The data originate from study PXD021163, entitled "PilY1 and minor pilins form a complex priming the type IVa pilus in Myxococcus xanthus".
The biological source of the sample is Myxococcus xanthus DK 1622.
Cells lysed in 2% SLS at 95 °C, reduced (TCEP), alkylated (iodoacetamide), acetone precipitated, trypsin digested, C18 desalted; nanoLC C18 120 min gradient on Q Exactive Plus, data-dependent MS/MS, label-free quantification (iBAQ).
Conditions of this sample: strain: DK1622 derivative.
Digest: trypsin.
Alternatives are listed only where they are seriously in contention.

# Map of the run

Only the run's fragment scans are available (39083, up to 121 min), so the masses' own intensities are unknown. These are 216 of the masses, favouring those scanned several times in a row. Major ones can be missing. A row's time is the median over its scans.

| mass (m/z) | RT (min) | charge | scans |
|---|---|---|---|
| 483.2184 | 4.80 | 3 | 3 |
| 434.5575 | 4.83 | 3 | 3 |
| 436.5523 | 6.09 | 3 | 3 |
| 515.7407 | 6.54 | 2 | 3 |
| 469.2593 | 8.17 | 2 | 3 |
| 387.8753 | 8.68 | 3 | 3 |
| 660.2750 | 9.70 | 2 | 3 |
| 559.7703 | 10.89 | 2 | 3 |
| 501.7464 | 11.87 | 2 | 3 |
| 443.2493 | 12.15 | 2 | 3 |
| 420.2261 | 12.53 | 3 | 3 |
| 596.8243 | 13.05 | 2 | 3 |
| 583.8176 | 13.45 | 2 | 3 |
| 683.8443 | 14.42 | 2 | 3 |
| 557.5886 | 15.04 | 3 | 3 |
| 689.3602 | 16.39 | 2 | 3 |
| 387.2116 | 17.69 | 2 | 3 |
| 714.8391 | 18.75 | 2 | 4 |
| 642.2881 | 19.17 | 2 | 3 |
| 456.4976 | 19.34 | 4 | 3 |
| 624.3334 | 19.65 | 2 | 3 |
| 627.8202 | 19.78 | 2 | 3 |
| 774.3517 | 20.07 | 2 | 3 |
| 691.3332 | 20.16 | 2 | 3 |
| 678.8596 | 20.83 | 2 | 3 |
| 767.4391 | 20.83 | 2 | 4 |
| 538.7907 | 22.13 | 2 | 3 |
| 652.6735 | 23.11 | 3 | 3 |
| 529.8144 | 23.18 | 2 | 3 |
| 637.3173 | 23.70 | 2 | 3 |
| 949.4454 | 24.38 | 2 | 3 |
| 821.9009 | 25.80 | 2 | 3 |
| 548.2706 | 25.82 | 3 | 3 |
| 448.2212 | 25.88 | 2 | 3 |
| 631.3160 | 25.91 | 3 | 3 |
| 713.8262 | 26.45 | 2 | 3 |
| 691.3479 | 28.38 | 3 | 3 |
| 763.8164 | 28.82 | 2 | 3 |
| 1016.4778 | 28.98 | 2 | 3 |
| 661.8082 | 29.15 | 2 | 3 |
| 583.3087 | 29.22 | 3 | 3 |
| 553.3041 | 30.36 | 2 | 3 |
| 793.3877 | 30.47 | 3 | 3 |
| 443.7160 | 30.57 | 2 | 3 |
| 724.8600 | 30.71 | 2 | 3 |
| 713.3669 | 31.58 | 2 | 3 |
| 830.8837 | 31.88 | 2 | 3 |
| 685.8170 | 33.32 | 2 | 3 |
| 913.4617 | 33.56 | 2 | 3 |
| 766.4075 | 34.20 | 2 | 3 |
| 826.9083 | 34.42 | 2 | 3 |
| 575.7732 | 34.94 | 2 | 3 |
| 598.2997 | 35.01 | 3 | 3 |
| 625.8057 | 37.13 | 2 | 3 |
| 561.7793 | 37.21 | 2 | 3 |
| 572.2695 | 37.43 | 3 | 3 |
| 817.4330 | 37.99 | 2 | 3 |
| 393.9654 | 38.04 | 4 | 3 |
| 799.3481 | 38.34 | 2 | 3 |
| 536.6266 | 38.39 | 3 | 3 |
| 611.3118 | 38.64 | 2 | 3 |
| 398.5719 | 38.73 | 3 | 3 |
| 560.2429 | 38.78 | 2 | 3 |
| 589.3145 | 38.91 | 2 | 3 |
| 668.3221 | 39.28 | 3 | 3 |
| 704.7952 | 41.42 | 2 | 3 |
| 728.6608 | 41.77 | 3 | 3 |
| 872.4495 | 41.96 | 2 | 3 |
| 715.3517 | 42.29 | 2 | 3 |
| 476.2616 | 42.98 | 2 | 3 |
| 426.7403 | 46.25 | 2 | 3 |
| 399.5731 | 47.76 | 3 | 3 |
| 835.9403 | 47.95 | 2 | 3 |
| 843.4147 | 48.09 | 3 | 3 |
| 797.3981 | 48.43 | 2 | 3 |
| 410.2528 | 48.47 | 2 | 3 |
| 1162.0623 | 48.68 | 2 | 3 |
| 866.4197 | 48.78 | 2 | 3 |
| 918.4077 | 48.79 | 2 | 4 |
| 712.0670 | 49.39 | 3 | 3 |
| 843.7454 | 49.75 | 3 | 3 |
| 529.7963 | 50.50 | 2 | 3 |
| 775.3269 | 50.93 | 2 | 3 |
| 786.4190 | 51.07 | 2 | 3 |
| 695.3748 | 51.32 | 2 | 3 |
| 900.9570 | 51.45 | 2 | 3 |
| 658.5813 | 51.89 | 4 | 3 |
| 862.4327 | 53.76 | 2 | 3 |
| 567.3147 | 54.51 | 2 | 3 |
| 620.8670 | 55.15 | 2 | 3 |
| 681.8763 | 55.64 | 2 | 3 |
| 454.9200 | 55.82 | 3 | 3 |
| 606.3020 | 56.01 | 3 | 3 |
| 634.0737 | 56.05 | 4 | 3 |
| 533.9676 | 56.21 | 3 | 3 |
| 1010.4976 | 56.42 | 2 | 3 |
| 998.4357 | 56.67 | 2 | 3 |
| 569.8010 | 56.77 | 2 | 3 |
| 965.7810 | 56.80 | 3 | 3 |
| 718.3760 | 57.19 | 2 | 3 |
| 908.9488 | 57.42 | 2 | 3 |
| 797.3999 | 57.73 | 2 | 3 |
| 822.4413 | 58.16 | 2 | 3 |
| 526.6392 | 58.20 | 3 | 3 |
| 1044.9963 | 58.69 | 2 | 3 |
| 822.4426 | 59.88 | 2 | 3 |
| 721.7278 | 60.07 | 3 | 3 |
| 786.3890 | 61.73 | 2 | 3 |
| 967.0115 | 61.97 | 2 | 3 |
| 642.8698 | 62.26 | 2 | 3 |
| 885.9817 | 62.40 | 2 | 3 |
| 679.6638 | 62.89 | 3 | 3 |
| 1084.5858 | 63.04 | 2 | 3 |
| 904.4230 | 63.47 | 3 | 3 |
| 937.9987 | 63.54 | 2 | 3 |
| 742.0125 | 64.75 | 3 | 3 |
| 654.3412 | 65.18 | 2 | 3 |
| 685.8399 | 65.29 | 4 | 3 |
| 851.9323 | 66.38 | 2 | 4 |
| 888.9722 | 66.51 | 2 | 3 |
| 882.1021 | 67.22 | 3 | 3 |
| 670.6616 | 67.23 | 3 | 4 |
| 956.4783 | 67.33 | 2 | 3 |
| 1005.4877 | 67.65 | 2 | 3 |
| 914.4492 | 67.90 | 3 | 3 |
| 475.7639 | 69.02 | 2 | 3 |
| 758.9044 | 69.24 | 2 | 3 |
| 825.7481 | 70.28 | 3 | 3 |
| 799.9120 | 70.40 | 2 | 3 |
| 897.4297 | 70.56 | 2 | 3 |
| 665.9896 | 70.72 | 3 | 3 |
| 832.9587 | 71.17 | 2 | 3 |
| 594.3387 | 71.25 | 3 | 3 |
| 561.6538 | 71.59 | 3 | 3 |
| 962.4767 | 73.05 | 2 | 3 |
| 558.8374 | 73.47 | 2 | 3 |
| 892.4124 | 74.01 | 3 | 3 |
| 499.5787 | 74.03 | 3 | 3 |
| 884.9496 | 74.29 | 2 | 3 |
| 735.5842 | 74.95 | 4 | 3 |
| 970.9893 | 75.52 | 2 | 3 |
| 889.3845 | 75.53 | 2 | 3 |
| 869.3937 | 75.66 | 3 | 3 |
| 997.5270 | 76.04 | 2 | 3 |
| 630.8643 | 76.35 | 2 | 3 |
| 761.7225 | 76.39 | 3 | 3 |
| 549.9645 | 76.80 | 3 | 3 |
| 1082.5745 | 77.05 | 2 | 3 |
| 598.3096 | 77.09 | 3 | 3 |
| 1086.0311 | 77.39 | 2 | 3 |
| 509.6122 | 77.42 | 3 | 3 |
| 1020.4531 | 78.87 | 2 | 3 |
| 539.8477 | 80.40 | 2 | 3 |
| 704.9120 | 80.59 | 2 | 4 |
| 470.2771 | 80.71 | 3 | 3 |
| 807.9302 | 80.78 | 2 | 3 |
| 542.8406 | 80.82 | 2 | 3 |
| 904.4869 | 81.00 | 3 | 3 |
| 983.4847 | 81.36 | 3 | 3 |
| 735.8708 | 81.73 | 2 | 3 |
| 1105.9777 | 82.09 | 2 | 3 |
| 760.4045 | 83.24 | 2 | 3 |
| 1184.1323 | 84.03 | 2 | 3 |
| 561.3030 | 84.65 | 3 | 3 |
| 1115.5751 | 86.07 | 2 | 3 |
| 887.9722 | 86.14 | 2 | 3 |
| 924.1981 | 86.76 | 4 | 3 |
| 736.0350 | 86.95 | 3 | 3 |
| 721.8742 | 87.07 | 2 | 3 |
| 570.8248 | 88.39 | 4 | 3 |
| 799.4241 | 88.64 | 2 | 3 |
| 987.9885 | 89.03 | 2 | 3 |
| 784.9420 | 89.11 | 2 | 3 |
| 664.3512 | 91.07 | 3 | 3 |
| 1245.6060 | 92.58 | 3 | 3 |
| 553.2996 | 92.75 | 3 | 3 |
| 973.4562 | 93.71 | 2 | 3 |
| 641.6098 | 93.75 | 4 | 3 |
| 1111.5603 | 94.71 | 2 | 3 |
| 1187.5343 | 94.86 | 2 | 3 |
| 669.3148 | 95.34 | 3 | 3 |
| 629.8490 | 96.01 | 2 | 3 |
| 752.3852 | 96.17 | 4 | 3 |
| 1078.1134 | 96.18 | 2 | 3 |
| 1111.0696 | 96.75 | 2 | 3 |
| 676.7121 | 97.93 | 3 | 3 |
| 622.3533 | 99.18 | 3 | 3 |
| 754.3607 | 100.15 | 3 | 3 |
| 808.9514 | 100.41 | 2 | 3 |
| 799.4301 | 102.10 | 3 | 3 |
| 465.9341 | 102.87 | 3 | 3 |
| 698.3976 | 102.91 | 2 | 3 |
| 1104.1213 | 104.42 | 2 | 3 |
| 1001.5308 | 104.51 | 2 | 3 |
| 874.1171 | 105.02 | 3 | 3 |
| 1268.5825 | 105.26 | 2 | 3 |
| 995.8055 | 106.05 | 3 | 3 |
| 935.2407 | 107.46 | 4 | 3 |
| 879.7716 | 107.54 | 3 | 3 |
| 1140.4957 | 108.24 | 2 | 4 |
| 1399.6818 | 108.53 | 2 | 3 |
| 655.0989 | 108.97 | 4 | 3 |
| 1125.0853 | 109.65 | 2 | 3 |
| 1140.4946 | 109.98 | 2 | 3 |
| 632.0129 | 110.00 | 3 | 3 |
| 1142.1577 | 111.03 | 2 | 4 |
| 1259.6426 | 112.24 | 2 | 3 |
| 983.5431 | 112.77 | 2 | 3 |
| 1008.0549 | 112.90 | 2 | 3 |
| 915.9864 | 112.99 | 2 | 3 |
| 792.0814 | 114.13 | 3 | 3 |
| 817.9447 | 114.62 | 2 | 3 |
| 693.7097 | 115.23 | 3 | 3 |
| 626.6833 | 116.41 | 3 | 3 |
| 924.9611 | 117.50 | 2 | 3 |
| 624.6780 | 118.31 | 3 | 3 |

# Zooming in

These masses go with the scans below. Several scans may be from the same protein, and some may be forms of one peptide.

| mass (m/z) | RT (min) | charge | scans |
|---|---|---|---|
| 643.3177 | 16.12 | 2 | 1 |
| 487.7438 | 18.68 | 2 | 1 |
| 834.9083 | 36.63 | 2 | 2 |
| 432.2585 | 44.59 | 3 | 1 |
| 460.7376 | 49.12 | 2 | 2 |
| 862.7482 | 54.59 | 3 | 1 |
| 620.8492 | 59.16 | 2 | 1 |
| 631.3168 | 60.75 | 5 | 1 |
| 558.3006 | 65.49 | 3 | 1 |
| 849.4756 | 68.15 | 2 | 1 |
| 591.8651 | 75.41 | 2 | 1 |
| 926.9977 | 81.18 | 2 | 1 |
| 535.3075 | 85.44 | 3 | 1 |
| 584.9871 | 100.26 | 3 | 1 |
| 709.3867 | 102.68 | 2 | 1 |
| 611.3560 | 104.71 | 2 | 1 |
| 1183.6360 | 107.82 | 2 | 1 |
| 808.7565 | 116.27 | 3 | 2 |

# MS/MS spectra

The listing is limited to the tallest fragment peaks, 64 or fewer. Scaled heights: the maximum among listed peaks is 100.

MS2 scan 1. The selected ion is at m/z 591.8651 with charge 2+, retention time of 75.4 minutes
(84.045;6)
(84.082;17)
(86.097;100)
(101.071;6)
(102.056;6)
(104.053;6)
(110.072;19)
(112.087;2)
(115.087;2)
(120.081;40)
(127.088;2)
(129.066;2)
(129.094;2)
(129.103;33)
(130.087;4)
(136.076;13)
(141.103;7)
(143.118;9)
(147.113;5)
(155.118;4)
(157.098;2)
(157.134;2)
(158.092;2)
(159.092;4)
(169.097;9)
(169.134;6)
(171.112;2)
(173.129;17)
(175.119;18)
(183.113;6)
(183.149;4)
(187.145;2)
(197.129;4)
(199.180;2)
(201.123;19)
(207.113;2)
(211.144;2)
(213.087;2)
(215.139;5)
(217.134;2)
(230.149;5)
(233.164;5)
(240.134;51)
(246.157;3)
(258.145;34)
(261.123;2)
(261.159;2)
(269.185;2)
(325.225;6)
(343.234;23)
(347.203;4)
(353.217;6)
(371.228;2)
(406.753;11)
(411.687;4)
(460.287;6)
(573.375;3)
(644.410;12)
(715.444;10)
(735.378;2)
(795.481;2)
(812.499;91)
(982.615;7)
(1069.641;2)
Shortlist:
1. LSGLPAAILTAR (prob. 99%)
Marked peaks: 175.119: y1; 246.157: y2; 347.203: y3; 460.287: y4; 573.375: y5; 644.410: y6; 715.444: y7; 812.499: y8; 406.753: y8 2+; 982.615: y10; 1069.641: y11; 201.123: b2; 258.145: b3; 371.228: b4; 158.092: y1-NH3; 795.481: y8-NH3; 183.113: b2-H2O; 240.134: b3-H2O; 353.217: b4-H2O; 173.129: a2; 230.149: a3; 343.234: a4; 141.103: internal-PA-CO; 143.118: internal-GL-CO; 169.097: internal-PA; 171.112: internal-GL; 183.149: internal-LP-CO; 187.145: internal-LT-CO; 197.129: internal-LT-H2O; 211.144: internal-LP; 215.139: internal-LT; 86.097: immonium L/I; 112.087: immonium R-NH3

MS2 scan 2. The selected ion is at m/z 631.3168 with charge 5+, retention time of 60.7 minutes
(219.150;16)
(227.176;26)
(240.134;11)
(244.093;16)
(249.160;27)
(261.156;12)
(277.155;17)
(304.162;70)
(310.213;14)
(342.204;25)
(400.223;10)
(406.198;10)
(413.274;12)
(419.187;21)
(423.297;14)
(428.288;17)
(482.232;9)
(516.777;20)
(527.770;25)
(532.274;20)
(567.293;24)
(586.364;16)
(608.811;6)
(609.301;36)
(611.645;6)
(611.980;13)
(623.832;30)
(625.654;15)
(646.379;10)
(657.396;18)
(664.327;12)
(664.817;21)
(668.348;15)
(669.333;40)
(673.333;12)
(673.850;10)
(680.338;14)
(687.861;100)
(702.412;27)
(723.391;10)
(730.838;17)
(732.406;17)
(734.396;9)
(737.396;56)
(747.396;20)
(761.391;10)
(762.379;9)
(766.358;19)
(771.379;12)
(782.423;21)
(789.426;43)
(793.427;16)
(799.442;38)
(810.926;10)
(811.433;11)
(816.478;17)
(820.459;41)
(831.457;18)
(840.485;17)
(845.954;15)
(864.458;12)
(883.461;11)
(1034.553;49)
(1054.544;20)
Shortlist: no confident match

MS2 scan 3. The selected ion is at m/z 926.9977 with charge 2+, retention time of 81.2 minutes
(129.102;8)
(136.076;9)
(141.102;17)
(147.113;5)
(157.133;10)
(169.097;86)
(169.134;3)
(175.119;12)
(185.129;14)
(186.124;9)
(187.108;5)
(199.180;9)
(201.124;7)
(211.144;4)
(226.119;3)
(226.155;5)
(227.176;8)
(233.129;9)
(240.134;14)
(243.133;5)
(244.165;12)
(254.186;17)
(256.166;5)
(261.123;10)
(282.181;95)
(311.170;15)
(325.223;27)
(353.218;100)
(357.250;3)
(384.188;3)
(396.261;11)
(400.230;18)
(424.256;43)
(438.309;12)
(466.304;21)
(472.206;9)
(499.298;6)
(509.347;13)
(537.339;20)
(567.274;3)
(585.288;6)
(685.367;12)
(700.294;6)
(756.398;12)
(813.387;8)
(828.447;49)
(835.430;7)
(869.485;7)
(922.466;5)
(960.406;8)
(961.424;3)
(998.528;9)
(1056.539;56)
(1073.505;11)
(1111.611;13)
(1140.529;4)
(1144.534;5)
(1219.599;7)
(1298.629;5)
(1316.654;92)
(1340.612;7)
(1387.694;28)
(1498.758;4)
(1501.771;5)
Shortlist:
1. ALPAIAPYPMPGTTDLPK (prob. 99%)
Marked peaks: 147.113: y1; 244.165: y2; 357.250: y3; 828.447: y8; 1056.539: y10; 1219.599: y11; 1316.654: y12; 1387.694: y13; 185.129: b2; 282.181: b3; 353.218: b4; 466.304: b5; 537.339: b6; 129.102: y1-H2O; 226.155: y2-H2O; 157.133: a2; 254.186: a3; 325.223: a4; 438.309: a5; 509.347: a6; 141.102: internal-PA-CO; 169.097: internal-PA; 211.144: internal-LP; 233.129: internal-PY-CO; 256.166: internal-AIA; 261.123: internal-PY; 472.206: internal-PGTTD; 585.288: internal-PGTTDL; 136.076: immonium Y

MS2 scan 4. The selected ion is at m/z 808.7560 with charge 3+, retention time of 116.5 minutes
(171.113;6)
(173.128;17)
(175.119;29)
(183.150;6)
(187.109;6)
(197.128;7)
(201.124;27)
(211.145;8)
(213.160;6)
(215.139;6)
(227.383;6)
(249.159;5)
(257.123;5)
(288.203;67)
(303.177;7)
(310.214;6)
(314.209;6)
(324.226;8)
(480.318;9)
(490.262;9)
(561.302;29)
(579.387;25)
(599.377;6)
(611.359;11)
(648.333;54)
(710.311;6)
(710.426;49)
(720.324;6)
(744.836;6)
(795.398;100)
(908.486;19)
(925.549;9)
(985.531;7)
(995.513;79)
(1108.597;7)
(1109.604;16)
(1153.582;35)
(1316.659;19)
Shortlist: unassigned

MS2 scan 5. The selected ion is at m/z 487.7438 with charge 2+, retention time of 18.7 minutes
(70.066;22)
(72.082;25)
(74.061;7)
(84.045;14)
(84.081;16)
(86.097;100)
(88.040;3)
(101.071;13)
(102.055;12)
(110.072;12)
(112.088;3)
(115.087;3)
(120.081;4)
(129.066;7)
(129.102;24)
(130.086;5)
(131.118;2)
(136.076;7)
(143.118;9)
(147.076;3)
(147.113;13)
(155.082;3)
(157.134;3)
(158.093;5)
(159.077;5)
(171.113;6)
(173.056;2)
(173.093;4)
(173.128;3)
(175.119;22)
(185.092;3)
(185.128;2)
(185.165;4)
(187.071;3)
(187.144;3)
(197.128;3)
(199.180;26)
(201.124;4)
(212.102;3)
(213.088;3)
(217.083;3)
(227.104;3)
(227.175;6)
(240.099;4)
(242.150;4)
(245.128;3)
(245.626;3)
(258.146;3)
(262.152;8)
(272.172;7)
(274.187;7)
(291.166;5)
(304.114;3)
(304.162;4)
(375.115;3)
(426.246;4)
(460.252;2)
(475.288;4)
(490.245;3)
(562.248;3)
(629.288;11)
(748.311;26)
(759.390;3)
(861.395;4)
Shortlist:
1. LLGEEEER (prob. 99%)
Marked peaks: 175.119: y1; 304.162: y2; 562.248: y4; 748.311: y6; 861.395: y7; 227.175: b2; 158.093: y1-NH3; 199.180: a2; 84.045: immonium E-H2O; 86.097: immonium L/I; 102.055: immonium E; 112.088: immonium R-NH3

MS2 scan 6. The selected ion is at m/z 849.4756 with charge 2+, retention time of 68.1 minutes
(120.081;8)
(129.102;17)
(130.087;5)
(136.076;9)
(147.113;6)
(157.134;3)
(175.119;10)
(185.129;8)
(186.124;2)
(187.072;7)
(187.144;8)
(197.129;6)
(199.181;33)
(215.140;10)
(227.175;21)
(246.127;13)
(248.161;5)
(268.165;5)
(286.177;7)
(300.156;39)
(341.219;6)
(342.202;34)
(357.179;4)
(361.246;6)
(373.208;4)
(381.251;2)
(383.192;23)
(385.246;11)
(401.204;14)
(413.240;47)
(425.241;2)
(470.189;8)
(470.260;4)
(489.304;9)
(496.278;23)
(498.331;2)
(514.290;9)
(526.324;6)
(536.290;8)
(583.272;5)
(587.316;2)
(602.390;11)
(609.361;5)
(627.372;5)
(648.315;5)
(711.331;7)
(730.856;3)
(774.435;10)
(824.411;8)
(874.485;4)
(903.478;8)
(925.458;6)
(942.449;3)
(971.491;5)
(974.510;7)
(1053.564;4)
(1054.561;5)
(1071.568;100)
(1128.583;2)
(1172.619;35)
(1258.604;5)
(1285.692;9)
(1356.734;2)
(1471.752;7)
Shortlist:
1. IIDALTPAEGDIQLTK (prob. 90%)
Marked peaks: 147.113: y1; 248.161: y2; 361.246: y3; 489.304: y4; 602.390: y5; 774.435: y7; 903.478: y8; 974.510: y9; 1071.568: y10; 536.290: y10 2+; 1172.619: y11; 1285.692: y12; 1356.734: y13; 1471.752: y14; 227.175: b2; 342.202: b3; 413.240: b4; 526.324: b5; 627.372: b6; 129.102: y1-H2O; 130.087: y1-NH3; 1053.564: y10-H2O; 609.361: b6-H2O; 199.181: a2; 385.246: a4; 498.331: a5; 157.134: internal-AL-CO; 185.129: internal-AL; 187.072: internal-DA; 187.144: internal-LT-CO; 197.129: internal-LT-H2O; 215.140: internal-LT; 268.165: internal-ALT-H2O; 286.177: internal-ALT; 300.156: internal-IDA; 357.179: internal-DIQ; 401.204: internal-DALT; 470.189: internal-PAEGD; 470.260: internal-DIQL; 583.272: internal-PAEGDI; 1054.561: y10-H2O isotope

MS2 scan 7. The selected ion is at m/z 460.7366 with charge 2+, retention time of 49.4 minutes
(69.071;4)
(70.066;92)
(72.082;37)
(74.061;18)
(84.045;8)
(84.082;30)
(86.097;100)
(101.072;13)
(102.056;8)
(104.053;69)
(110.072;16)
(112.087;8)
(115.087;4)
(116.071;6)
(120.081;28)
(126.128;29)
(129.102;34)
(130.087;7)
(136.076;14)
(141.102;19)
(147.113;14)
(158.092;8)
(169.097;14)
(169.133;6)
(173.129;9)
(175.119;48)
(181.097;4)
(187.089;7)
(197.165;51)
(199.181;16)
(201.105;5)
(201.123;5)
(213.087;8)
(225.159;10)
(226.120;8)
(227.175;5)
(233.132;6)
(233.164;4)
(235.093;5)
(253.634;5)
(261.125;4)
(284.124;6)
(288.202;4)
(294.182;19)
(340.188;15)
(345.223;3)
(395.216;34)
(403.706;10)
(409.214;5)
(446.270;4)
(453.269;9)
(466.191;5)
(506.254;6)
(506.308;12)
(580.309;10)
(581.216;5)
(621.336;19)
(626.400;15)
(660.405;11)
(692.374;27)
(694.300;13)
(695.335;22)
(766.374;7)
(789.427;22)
Shortlist:
1. MPADAFLR (prob. 99%)
Marked peaks: 175.119: y1; 288.202: y2; 506.308: y4; 621.336: y5; 692.374: y6; 789.427: y7; 395.216: y7 2+; 158.092: y1-NH3; 201.105: a2; 141.102: internal-PA-CO; 169.097: internal-PA; 284.124: internal-PAD; 70.066: immonium P; 86.097: immonium L/I; 104.053: immonium M; 112.087: immonium R-NH3; 120.081: immonium F

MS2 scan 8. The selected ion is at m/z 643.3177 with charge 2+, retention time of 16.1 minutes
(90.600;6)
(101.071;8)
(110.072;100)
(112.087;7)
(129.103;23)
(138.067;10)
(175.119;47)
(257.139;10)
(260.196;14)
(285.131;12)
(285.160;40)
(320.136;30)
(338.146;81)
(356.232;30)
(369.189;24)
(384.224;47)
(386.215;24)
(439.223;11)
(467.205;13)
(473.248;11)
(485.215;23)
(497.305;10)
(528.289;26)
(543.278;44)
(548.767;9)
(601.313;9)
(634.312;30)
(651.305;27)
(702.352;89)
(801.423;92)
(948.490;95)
Shortlist:
1. EAHFVTQSPGGR (prob. 99%)
Marked peaks: 175.119: y1; 386.215: y4; 473.248: y5; 702.352: y7; 801.423: y8; 948.490: y9; 543.278: y10 2+; 338.146: b3; 485.215: b4; 369.189: y4-NH3; 320.136: b3-H2O; 467.205: b4-H2O; 634.312: parent-H2O 2+; 101.071: immonium Q; 110.072: immonium H; 112.087: immonium R-NH3

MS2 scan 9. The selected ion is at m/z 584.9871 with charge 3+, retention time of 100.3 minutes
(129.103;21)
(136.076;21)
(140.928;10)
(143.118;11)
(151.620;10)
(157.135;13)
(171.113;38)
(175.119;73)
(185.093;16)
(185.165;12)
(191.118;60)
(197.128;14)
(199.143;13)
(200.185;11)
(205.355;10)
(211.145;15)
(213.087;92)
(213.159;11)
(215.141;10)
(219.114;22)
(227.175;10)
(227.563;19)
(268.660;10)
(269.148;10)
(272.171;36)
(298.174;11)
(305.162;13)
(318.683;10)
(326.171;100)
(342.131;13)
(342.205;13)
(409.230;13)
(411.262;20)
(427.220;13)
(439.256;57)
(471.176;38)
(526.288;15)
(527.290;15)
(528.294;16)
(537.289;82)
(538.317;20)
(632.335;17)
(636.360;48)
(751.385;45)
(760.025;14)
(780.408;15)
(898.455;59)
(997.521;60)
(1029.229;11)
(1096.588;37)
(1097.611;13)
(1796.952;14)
Shortlist:
1. FAPDLLVVFDVGAHPR (prob. 99%)
Marked peaks: 175.119: y1; 272.171: y2; 409.230: y3; 537.289: y5; 269.148: y5 2+; 636.360: y6; 318.683: y6 2+; 751.385: y7; 898.455: y8; 997.521: y9; 1096.588: y10; 219.114: b2; 191.118: a2; 185.093: internal-PD-CO; 185.165: internal-LV-CO; 199.143: internal-VV; 213.087: internal-PD; 213.159: internal-LV; 227.175: internal-LL; 326.171: internal-PDL; 342.205: internal-DLL; 439.256: internal-PDLL

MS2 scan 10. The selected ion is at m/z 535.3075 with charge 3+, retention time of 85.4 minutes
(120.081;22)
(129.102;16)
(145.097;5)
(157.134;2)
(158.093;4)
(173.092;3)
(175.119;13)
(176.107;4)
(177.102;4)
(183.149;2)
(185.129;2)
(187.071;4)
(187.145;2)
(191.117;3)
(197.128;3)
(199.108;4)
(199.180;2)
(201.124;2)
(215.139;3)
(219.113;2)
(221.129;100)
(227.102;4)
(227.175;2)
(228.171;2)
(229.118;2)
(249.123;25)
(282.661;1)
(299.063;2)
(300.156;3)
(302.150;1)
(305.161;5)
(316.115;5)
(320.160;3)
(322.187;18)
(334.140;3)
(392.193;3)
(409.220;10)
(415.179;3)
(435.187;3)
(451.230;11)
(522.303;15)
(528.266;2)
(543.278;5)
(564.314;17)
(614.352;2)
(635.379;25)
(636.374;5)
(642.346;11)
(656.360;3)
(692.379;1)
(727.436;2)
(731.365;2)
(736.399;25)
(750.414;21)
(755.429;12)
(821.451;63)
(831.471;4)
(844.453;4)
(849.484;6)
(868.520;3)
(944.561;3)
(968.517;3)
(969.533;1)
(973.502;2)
Shortlist:
1. VKGEEVLLTALEFR (prob. 99%)
Marked peaks: 175.119: y1; 322.187: y2; 451.230: y3; 564.314: y4; 282.661: y4 2+; 736.399: y6; 849.484: y7; 228.171: b2; 543.278: b5; 642.346: b6; 755.429: b7; 868.520: b8; 158.093: y1-NH3; 305.161: y2-NH3; 831.471: y7-H2O; 944.561: y8-H2O; 199.108: b4-NH3 2+; 614.352: a6; 727.436: a7; 316.115: internal-GEE; 415.179: internal-GEEV; 120.081: immonium F
Apparently also in the isolation window: TFADLLSFR/2 at m/z 535.29, with 249.123: b2; 320.160: b3; 409.220: y3; 435.187: b4; 522.303: y4; 750.414: y6; 821.451: y7; 968.517: y8

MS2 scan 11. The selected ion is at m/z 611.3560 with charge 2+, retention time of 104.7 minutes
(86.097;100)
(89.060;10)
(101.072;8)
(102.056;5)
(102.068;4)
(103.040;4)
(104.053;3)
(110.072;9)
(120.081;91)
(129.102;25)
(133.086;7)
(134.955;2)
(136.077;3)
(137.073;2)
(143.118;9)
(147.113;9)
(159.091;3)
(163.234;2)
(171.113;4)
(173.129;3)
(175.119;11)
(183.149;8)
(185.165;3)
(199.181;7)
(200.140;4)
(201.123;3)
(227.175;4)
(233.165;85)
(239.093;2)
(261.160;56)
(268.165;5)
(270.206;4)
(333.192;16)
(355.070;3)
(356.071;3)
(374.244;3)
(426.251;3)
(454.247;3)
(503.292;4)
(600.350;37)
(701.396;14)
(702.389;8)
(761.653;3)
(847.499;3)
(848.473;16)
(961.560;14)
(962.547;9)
Shortlist:
1. FLLFTPGIWK (prob. 99%)
Marked peaks: 147.113: y1; 333.192: y2; 600.350: y5; 701.396: y6; 848.473: y7; 961.560: y8; 261.160: b2; 374.244: b3; 129.102: y1-H2O; 233.165: a2; 143.118: internal-GI-CO; 171.113: internal-GI; 199.181: internal-LL-CO; 227.175: internal-LL; 268.165: internal-PGI; 454.247: internal-PGIW; 86.097: immonium L/I; 120.081: immonium F; 159.091: immonium W

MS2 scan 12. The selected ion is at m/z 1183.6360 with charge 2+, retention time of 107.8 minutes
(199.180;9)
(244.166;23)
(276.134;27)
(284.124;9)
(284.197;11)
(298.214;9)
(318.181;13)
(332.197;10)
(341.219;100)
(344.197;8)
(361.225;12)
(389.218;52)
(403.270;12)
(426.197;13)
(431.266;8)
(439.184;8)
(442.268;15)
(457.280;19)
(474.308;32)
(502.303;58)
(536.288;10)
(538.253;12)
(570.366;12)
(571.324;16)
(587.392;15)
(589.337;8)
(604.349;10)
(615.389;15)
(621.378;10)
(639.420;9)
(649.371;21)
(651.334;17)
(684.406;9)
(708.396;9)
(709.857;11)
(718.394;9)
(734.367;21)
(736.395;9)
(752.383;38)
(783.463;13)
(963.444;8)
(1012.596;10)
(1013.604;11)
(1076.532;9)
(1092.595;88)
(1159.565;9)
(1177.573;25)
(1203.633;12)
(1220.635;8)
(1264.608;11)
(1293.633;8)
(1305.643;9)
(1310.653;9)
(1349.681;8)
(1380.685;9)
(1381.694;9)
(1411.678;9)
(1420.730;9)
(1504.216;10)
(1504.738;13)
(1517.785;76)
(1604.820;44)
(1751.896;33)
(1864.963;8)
Shortlist:
1. LLGFAIFSPAEQPPDEVLTPPK (prob. 99%)
Marked peaks: 244.166: y2; 341.219: y3; 442.268: y4; 783.463: y7; 1092.595: y10; 1420.730: y13; 1517.785: y14; 1604.820: y15; 1751.896: y16; 1864.963: y17; 284.197: b3; 431.266: b4; 502.303: b5; 615.389: b6; 1203.633: y11-NH3; 199.180: a2; 403.270: a4; 474.308: a5; 587.392: a6; 276.134: internal-GFA; 318.181: internal-LGF; 332.197: internal-FAI; 389.218: internal-LGFA; 426.197: internal-PAEQ; 439.184: internal-PPDE; 538.253: internal-PPDEV; 651.334: internal-PPDEVL

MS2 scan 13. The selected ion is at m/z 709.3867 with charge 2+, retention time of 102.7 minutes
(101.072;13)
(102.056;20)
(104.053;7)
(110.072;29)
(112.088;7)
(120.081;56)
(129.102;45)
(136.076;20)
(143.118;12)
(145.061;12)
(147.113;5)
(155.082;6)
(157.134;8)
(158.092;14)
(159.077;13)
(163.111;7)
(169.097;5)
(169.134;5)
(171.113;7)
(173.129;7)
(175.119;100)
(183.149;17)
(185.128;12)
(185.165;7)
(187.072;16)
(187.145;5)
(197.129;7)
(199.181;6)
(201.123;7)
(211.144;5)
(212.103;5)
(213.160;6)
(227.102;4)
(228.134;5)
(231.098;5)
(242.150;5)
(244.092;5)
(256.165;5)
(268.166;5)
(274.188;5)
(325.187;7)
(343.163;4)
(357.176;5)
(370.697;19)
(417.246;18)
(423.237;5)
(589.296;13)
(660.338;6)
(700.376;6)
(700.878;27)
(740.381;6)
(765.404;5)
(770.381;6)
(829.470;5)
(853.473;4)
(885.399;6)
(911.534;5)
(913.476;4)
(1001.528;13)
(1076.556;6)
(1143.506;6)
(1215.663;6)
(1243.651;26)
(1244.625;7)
Shortlist: not identified

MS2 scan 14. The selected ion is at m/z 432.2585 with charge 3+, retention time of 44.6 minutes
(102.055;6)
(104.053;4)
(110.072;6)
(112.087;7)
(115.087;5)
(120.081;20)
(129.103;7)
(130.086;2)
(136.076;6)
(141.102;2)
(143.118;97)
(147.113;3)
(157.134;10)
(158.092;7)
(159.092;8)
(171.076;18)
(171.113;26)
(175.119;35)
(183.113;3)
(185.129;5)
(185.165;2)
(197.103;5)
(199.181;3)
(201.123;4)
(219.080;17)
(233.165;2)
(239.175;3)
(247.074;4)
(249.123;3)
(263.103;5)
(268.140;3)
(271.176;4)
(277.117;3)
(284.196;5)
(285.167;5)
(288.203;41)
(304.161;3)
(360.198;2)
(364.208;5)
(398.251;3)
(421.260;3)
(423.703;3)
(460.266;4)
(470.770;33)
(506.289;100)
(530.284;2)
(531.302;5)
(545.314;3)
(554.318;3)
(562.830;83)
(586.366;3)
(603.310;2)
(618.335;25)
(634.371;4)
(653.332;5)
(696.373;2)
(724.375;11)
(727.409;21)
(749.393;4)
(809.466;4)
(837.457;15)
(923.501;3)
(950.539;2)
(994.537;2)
Shortlist:
1. GLLAGRPNVELR (prob. 99%)
Marked peaks: 175.119: y1; 288.203: y2; 727.409: y6; 364.208: y6 2+; 470.770: y8 2+; 506.289: y9 2+; 562.830: y10 2+; 171.113: b2; 284.196: b3; 158.092: y1-NH3; 271.176: y2-NH3; 923.501: y8-NH3; 994.537: y9-NH3; 554.318: y10-NH3 2+; 143.118: a2; 157.134: internal-LA-CO; 185.129: internal-LA; 285.167: internal-AGR; 398.251: internal-LAGR; 102.055: immonium E; 112.087: immonium R-NH3

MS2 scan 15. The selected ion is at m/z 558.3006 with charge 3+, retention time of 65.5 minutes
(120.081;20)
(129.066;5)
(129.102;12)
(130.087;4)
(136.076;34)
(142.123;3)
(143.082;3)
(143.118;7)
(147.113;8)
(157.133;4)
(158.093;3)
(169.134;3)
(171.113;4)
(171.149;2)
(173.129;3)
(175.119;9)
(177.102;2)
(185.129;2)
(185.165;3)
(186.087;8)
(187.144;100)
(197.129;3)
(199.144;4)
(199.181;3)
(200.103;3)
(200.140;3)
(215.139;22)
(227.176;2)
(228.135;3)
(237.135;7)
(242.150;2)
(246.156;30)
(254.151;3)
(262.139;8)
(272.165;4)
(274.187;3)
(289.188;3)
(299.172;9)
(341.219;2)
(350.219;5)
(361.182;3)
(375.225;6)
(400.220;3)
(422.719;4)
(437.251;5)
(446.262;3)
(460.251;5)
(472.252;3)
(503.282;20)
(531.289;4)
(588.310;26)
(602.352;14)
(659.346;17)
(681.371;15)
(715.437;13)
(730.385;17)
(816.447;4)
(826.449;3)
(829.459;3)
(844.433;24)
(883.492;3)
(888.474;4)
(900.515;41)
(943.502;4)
Shortlist:
1. VHISPFYVAAGAVDAR (prob. 99%)
Marked peaks: 175.119: y1; 246.156: y2; 361.182: y3; 460.251: y4; 531.289: y5; 588.310: y6; 659.346: y7; 730.385: y8; 829.459: y9; 237.135: b2; 350.219: b3; 437.251: b4; 681.371: b6; 844.433: b7; 422.719: b7 2+; 943.502: b8; 472.252: b8 2+; 158.093: y1-NH3; 200.103: internal-AAG; 228.135: internal-GAV; 242.150: internal-VAA; 299.172: internal-VAAG; 120.081: immonium F; 136.076: immonium Y

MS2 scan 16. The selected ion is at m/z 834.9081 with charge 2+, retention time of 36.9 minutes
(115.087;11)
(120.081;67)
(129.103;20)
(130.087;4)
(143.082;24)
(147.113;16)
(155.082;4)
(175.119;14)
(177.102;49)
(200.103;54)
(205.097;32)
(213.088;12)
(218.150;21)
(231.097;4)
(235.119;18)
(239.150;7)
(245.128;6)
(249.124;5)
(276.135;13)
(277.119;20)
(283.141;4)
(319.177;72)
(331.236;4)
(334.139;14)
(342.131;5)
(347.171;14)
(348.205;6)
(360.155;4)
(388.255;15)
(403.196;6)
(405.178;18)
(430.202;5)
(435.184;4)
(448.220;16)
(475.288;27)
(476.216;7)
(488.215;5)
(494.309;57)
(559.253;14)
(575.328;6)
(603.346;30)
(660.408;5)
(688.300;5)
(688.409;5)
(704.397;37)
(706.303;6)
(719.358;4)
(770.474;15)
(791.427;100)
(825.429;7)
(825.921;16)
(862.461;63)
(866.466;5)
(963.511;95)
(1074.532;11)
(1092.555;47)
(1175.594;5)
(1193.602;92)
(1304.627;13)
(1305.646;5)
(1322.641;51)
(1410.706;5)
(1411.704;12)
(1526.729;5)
Shortlist:
1. AAGFETETASTGASGLAK (prob. 99%)
Marked peaks: 147.113: y1; 218.150: y2; 331.236: y3; 388.255: y4; 475.288: y5; 603.346: y7; 704.397: y8; 791.427: y9; 862.461: y10; 963.511: y11; 1092.555: y12; 1193.602: y13; 1322.641: y14; 1526.729: y16; 143.082: b2; 200.103: b3; 347.171: b4; 476.216: b5; 706.303: b7; 129.103: y1-H2O; 130.087: y1-NH3; 1175.594: y13-H2O; 1304.627: y14-H2O; 559.253: b6-H2O; 688.300: b7-H2O; 115.087: a2; 319.177: a4; 448.220: a5; 177.102: internal-GF-CO; 205.097: internal-GF; 213.088: internal-ET-H2O; 231.097: internal-ET; 249.124: internal-FE-CO; 276.135: internal-AGF; 277.119: internal-FE; 334.139: internal-GFE; 405.178: internal-AGFE; 120.081: immonium F

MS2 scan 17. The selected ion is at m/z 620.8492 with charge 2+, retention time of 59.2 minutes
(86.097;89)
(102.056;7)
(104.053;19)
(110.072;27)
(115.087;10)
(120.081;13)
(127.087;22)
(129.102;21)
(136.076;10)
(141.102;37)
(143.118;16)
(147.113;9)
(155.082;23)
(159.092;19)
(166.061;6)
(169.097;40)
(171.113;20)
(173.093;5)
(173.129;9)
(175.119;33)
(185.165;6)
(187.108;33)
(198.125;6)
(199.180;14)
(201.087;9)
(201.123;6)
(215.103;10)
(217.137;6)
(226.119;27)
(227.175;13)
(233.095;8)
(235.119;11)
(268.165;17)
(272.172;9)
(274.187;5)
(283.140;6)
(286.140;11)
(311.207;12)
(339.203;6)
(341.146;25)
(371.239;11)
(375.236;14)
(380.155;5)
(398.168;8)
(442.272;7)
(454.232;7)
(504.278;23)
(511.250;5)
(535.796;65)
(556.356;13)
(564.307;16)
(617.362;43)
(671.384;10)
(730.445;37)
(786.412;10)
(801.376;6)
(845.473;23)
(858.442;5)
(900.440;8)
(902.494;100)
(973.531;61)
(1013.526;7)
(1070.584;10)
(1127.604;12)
Shortlist:
1. LGPAGDIIETVR (prob. 99%)
Marked peaks: 175.119: y1; 274.187: y2; 375.236: y3; 504.278: y4; 617.362: y5; 730.445: y6; 845.473: y7; 902.494: y8; 973.531: y9; 1070.584: y10; 535.796: y10 2+; 1127.604: y11; 564.307: y11 2+; 171.113: b2; 268.165: b3; 339.203: b4; 511.250: b6; 143.118: a2; 311.207: a4; 127.087: internal-GP-CO; 141.102: internal-PA-CO; 155.082: internal-GP; 169.097: internal-PA; 173.129: internal-TV-CO; 199.180: internal-II-CO; 201.123: internal-TV; 226.119: internal-GPA; 227.175: internal-II; 283.140: internal-GPAG; 286.140: internal-GDI; 341.146: internal-PAGD; 454.232: internal-PAGDI; 86.097: immonium L/I; 102.056: immonium E

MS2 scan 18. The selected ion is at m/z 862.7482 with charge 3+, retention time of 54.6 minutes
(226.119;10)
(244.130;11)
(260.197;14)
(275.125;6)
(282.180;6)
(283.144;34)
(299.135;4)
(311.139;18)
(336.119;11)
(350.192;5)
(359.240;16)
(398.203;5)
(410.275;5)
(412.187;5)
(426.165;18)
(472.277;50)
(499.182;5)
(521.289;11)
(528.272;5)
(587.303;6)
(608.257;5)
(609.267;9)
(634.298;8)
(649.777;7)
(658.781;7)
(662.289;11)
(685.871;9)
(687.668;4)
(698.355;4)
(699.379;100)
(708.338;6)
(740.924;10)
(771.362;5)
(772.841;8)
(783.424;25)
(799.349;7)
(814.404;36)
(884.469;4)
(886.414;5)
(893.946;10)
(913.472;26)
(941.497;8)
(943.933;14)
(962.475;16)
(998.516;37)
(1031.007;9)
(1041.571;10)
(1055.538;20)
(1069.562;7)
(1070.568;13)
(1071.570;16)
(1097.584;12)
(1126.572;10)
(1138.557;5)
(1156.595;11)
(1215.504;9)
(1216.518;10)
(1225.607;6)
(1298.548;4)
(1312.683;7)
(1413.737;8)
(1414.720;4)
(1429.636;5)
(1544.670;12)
Shortlist: no peptide assigned
Seems to contain ions of: FYTGGTVGGTPVDPDIK/2 at m/z 862.43, with 260.197: y2; 311.139: b2; 412.187: b3; 472.277: y4; 587.303: y5; 783.424: y7; 884.469: y8; 941.497: y9; 998.516: y10; 1097.584: y11; 1312.683: y14

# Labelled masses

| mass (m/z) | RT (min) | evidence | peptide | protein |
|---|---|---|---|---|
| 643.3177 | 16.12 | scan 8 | EAHFVTQSPGGR | kdsC |
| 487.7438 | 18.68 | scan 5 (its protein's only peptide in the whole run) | LLGEEEER | non-specific serine/threonine protein kinase (Q1D958) (rests on one peptide) |
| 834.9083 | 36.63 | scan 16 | AAGFETETASTGASGLAK | phoP1 |
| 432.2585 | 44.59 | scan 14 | GLLAGRPNVELR | Conserved domain protein (Q1D949) |
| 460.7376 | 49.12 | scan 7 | MPADAFLR | Uncharacterized protein (Q1CXV6) |
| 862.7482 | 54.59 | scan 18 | no label | - |
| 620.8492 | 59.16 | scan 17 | LGPAGDIIETVR | phoP1 |
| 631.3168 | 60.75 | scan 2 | no label | - |
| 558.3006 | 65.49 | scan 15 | VHISPFYVAAGAVDAR | Conserved domain protein (Q1D949) |
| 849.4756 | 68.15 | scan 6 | IIDALTPAEGDIQLTK | isochorismatase (Q1D692) |
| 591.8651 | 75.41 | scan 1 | LSGLPAAILTAR | kdsC |
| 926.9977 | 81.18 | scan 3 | ALPAIAPYPMPGTTDLPK | isochorismatase (Q1D692) |
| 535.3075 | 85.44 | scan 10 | VKGEEVLLTALEFR | phoP1 |
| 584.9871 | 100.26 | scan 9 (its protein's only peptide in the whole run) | FAPDLLVVFDVGAHPR | Putative restriction endonuclease domain-containing protein (Q1DD16) (rests on one peptide) |
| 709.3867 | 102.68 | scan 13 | no label | - |
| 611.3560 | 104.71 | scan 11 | FLLFTPGIWK | Uncharacterized protein (Q1CXV6) |
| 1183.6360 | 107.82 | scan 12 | LLGFAIFSPAEQPPDEVLTPPK | Acetyltransferase, GNAT family (Q1D3L1) |
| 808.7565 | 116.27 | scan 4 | no label | - |

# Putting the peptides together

- Scans 1 and 8: 2 peptides of 3-deoxy-D-manno-octulosonate 8-phosphate phosphatase (kdsC, Q1DDB9). These scans cover residues 72-83 and 157-168 of its 201 residues.
- Scans 3 and 6: 2 peptides of isochorismatase (MXAN_3644, Q1D692). These scans cover residues 2-19 and 108-123 of its 299 residues.
- Scans 7 and 11: 2 peptides of Uncharacterized protein (MXAN_6650, Q1CXV6). These scans cover residues 48-55 and 101-110 of its 183 residues.
- Scans 10, 16 and 17: 3 peptides of DNA-binding response regulator phoP1 (phoP1, Q1D334). These scans cover residues 23-40, 148-161 and 206-217 of its 226 residues.
- Scans 14 and 15: 2 peptides of Conserved domain protein (MXAN_2605, Q1D949). These scans cover residues 77-88 and 191-206 of its 262 residues.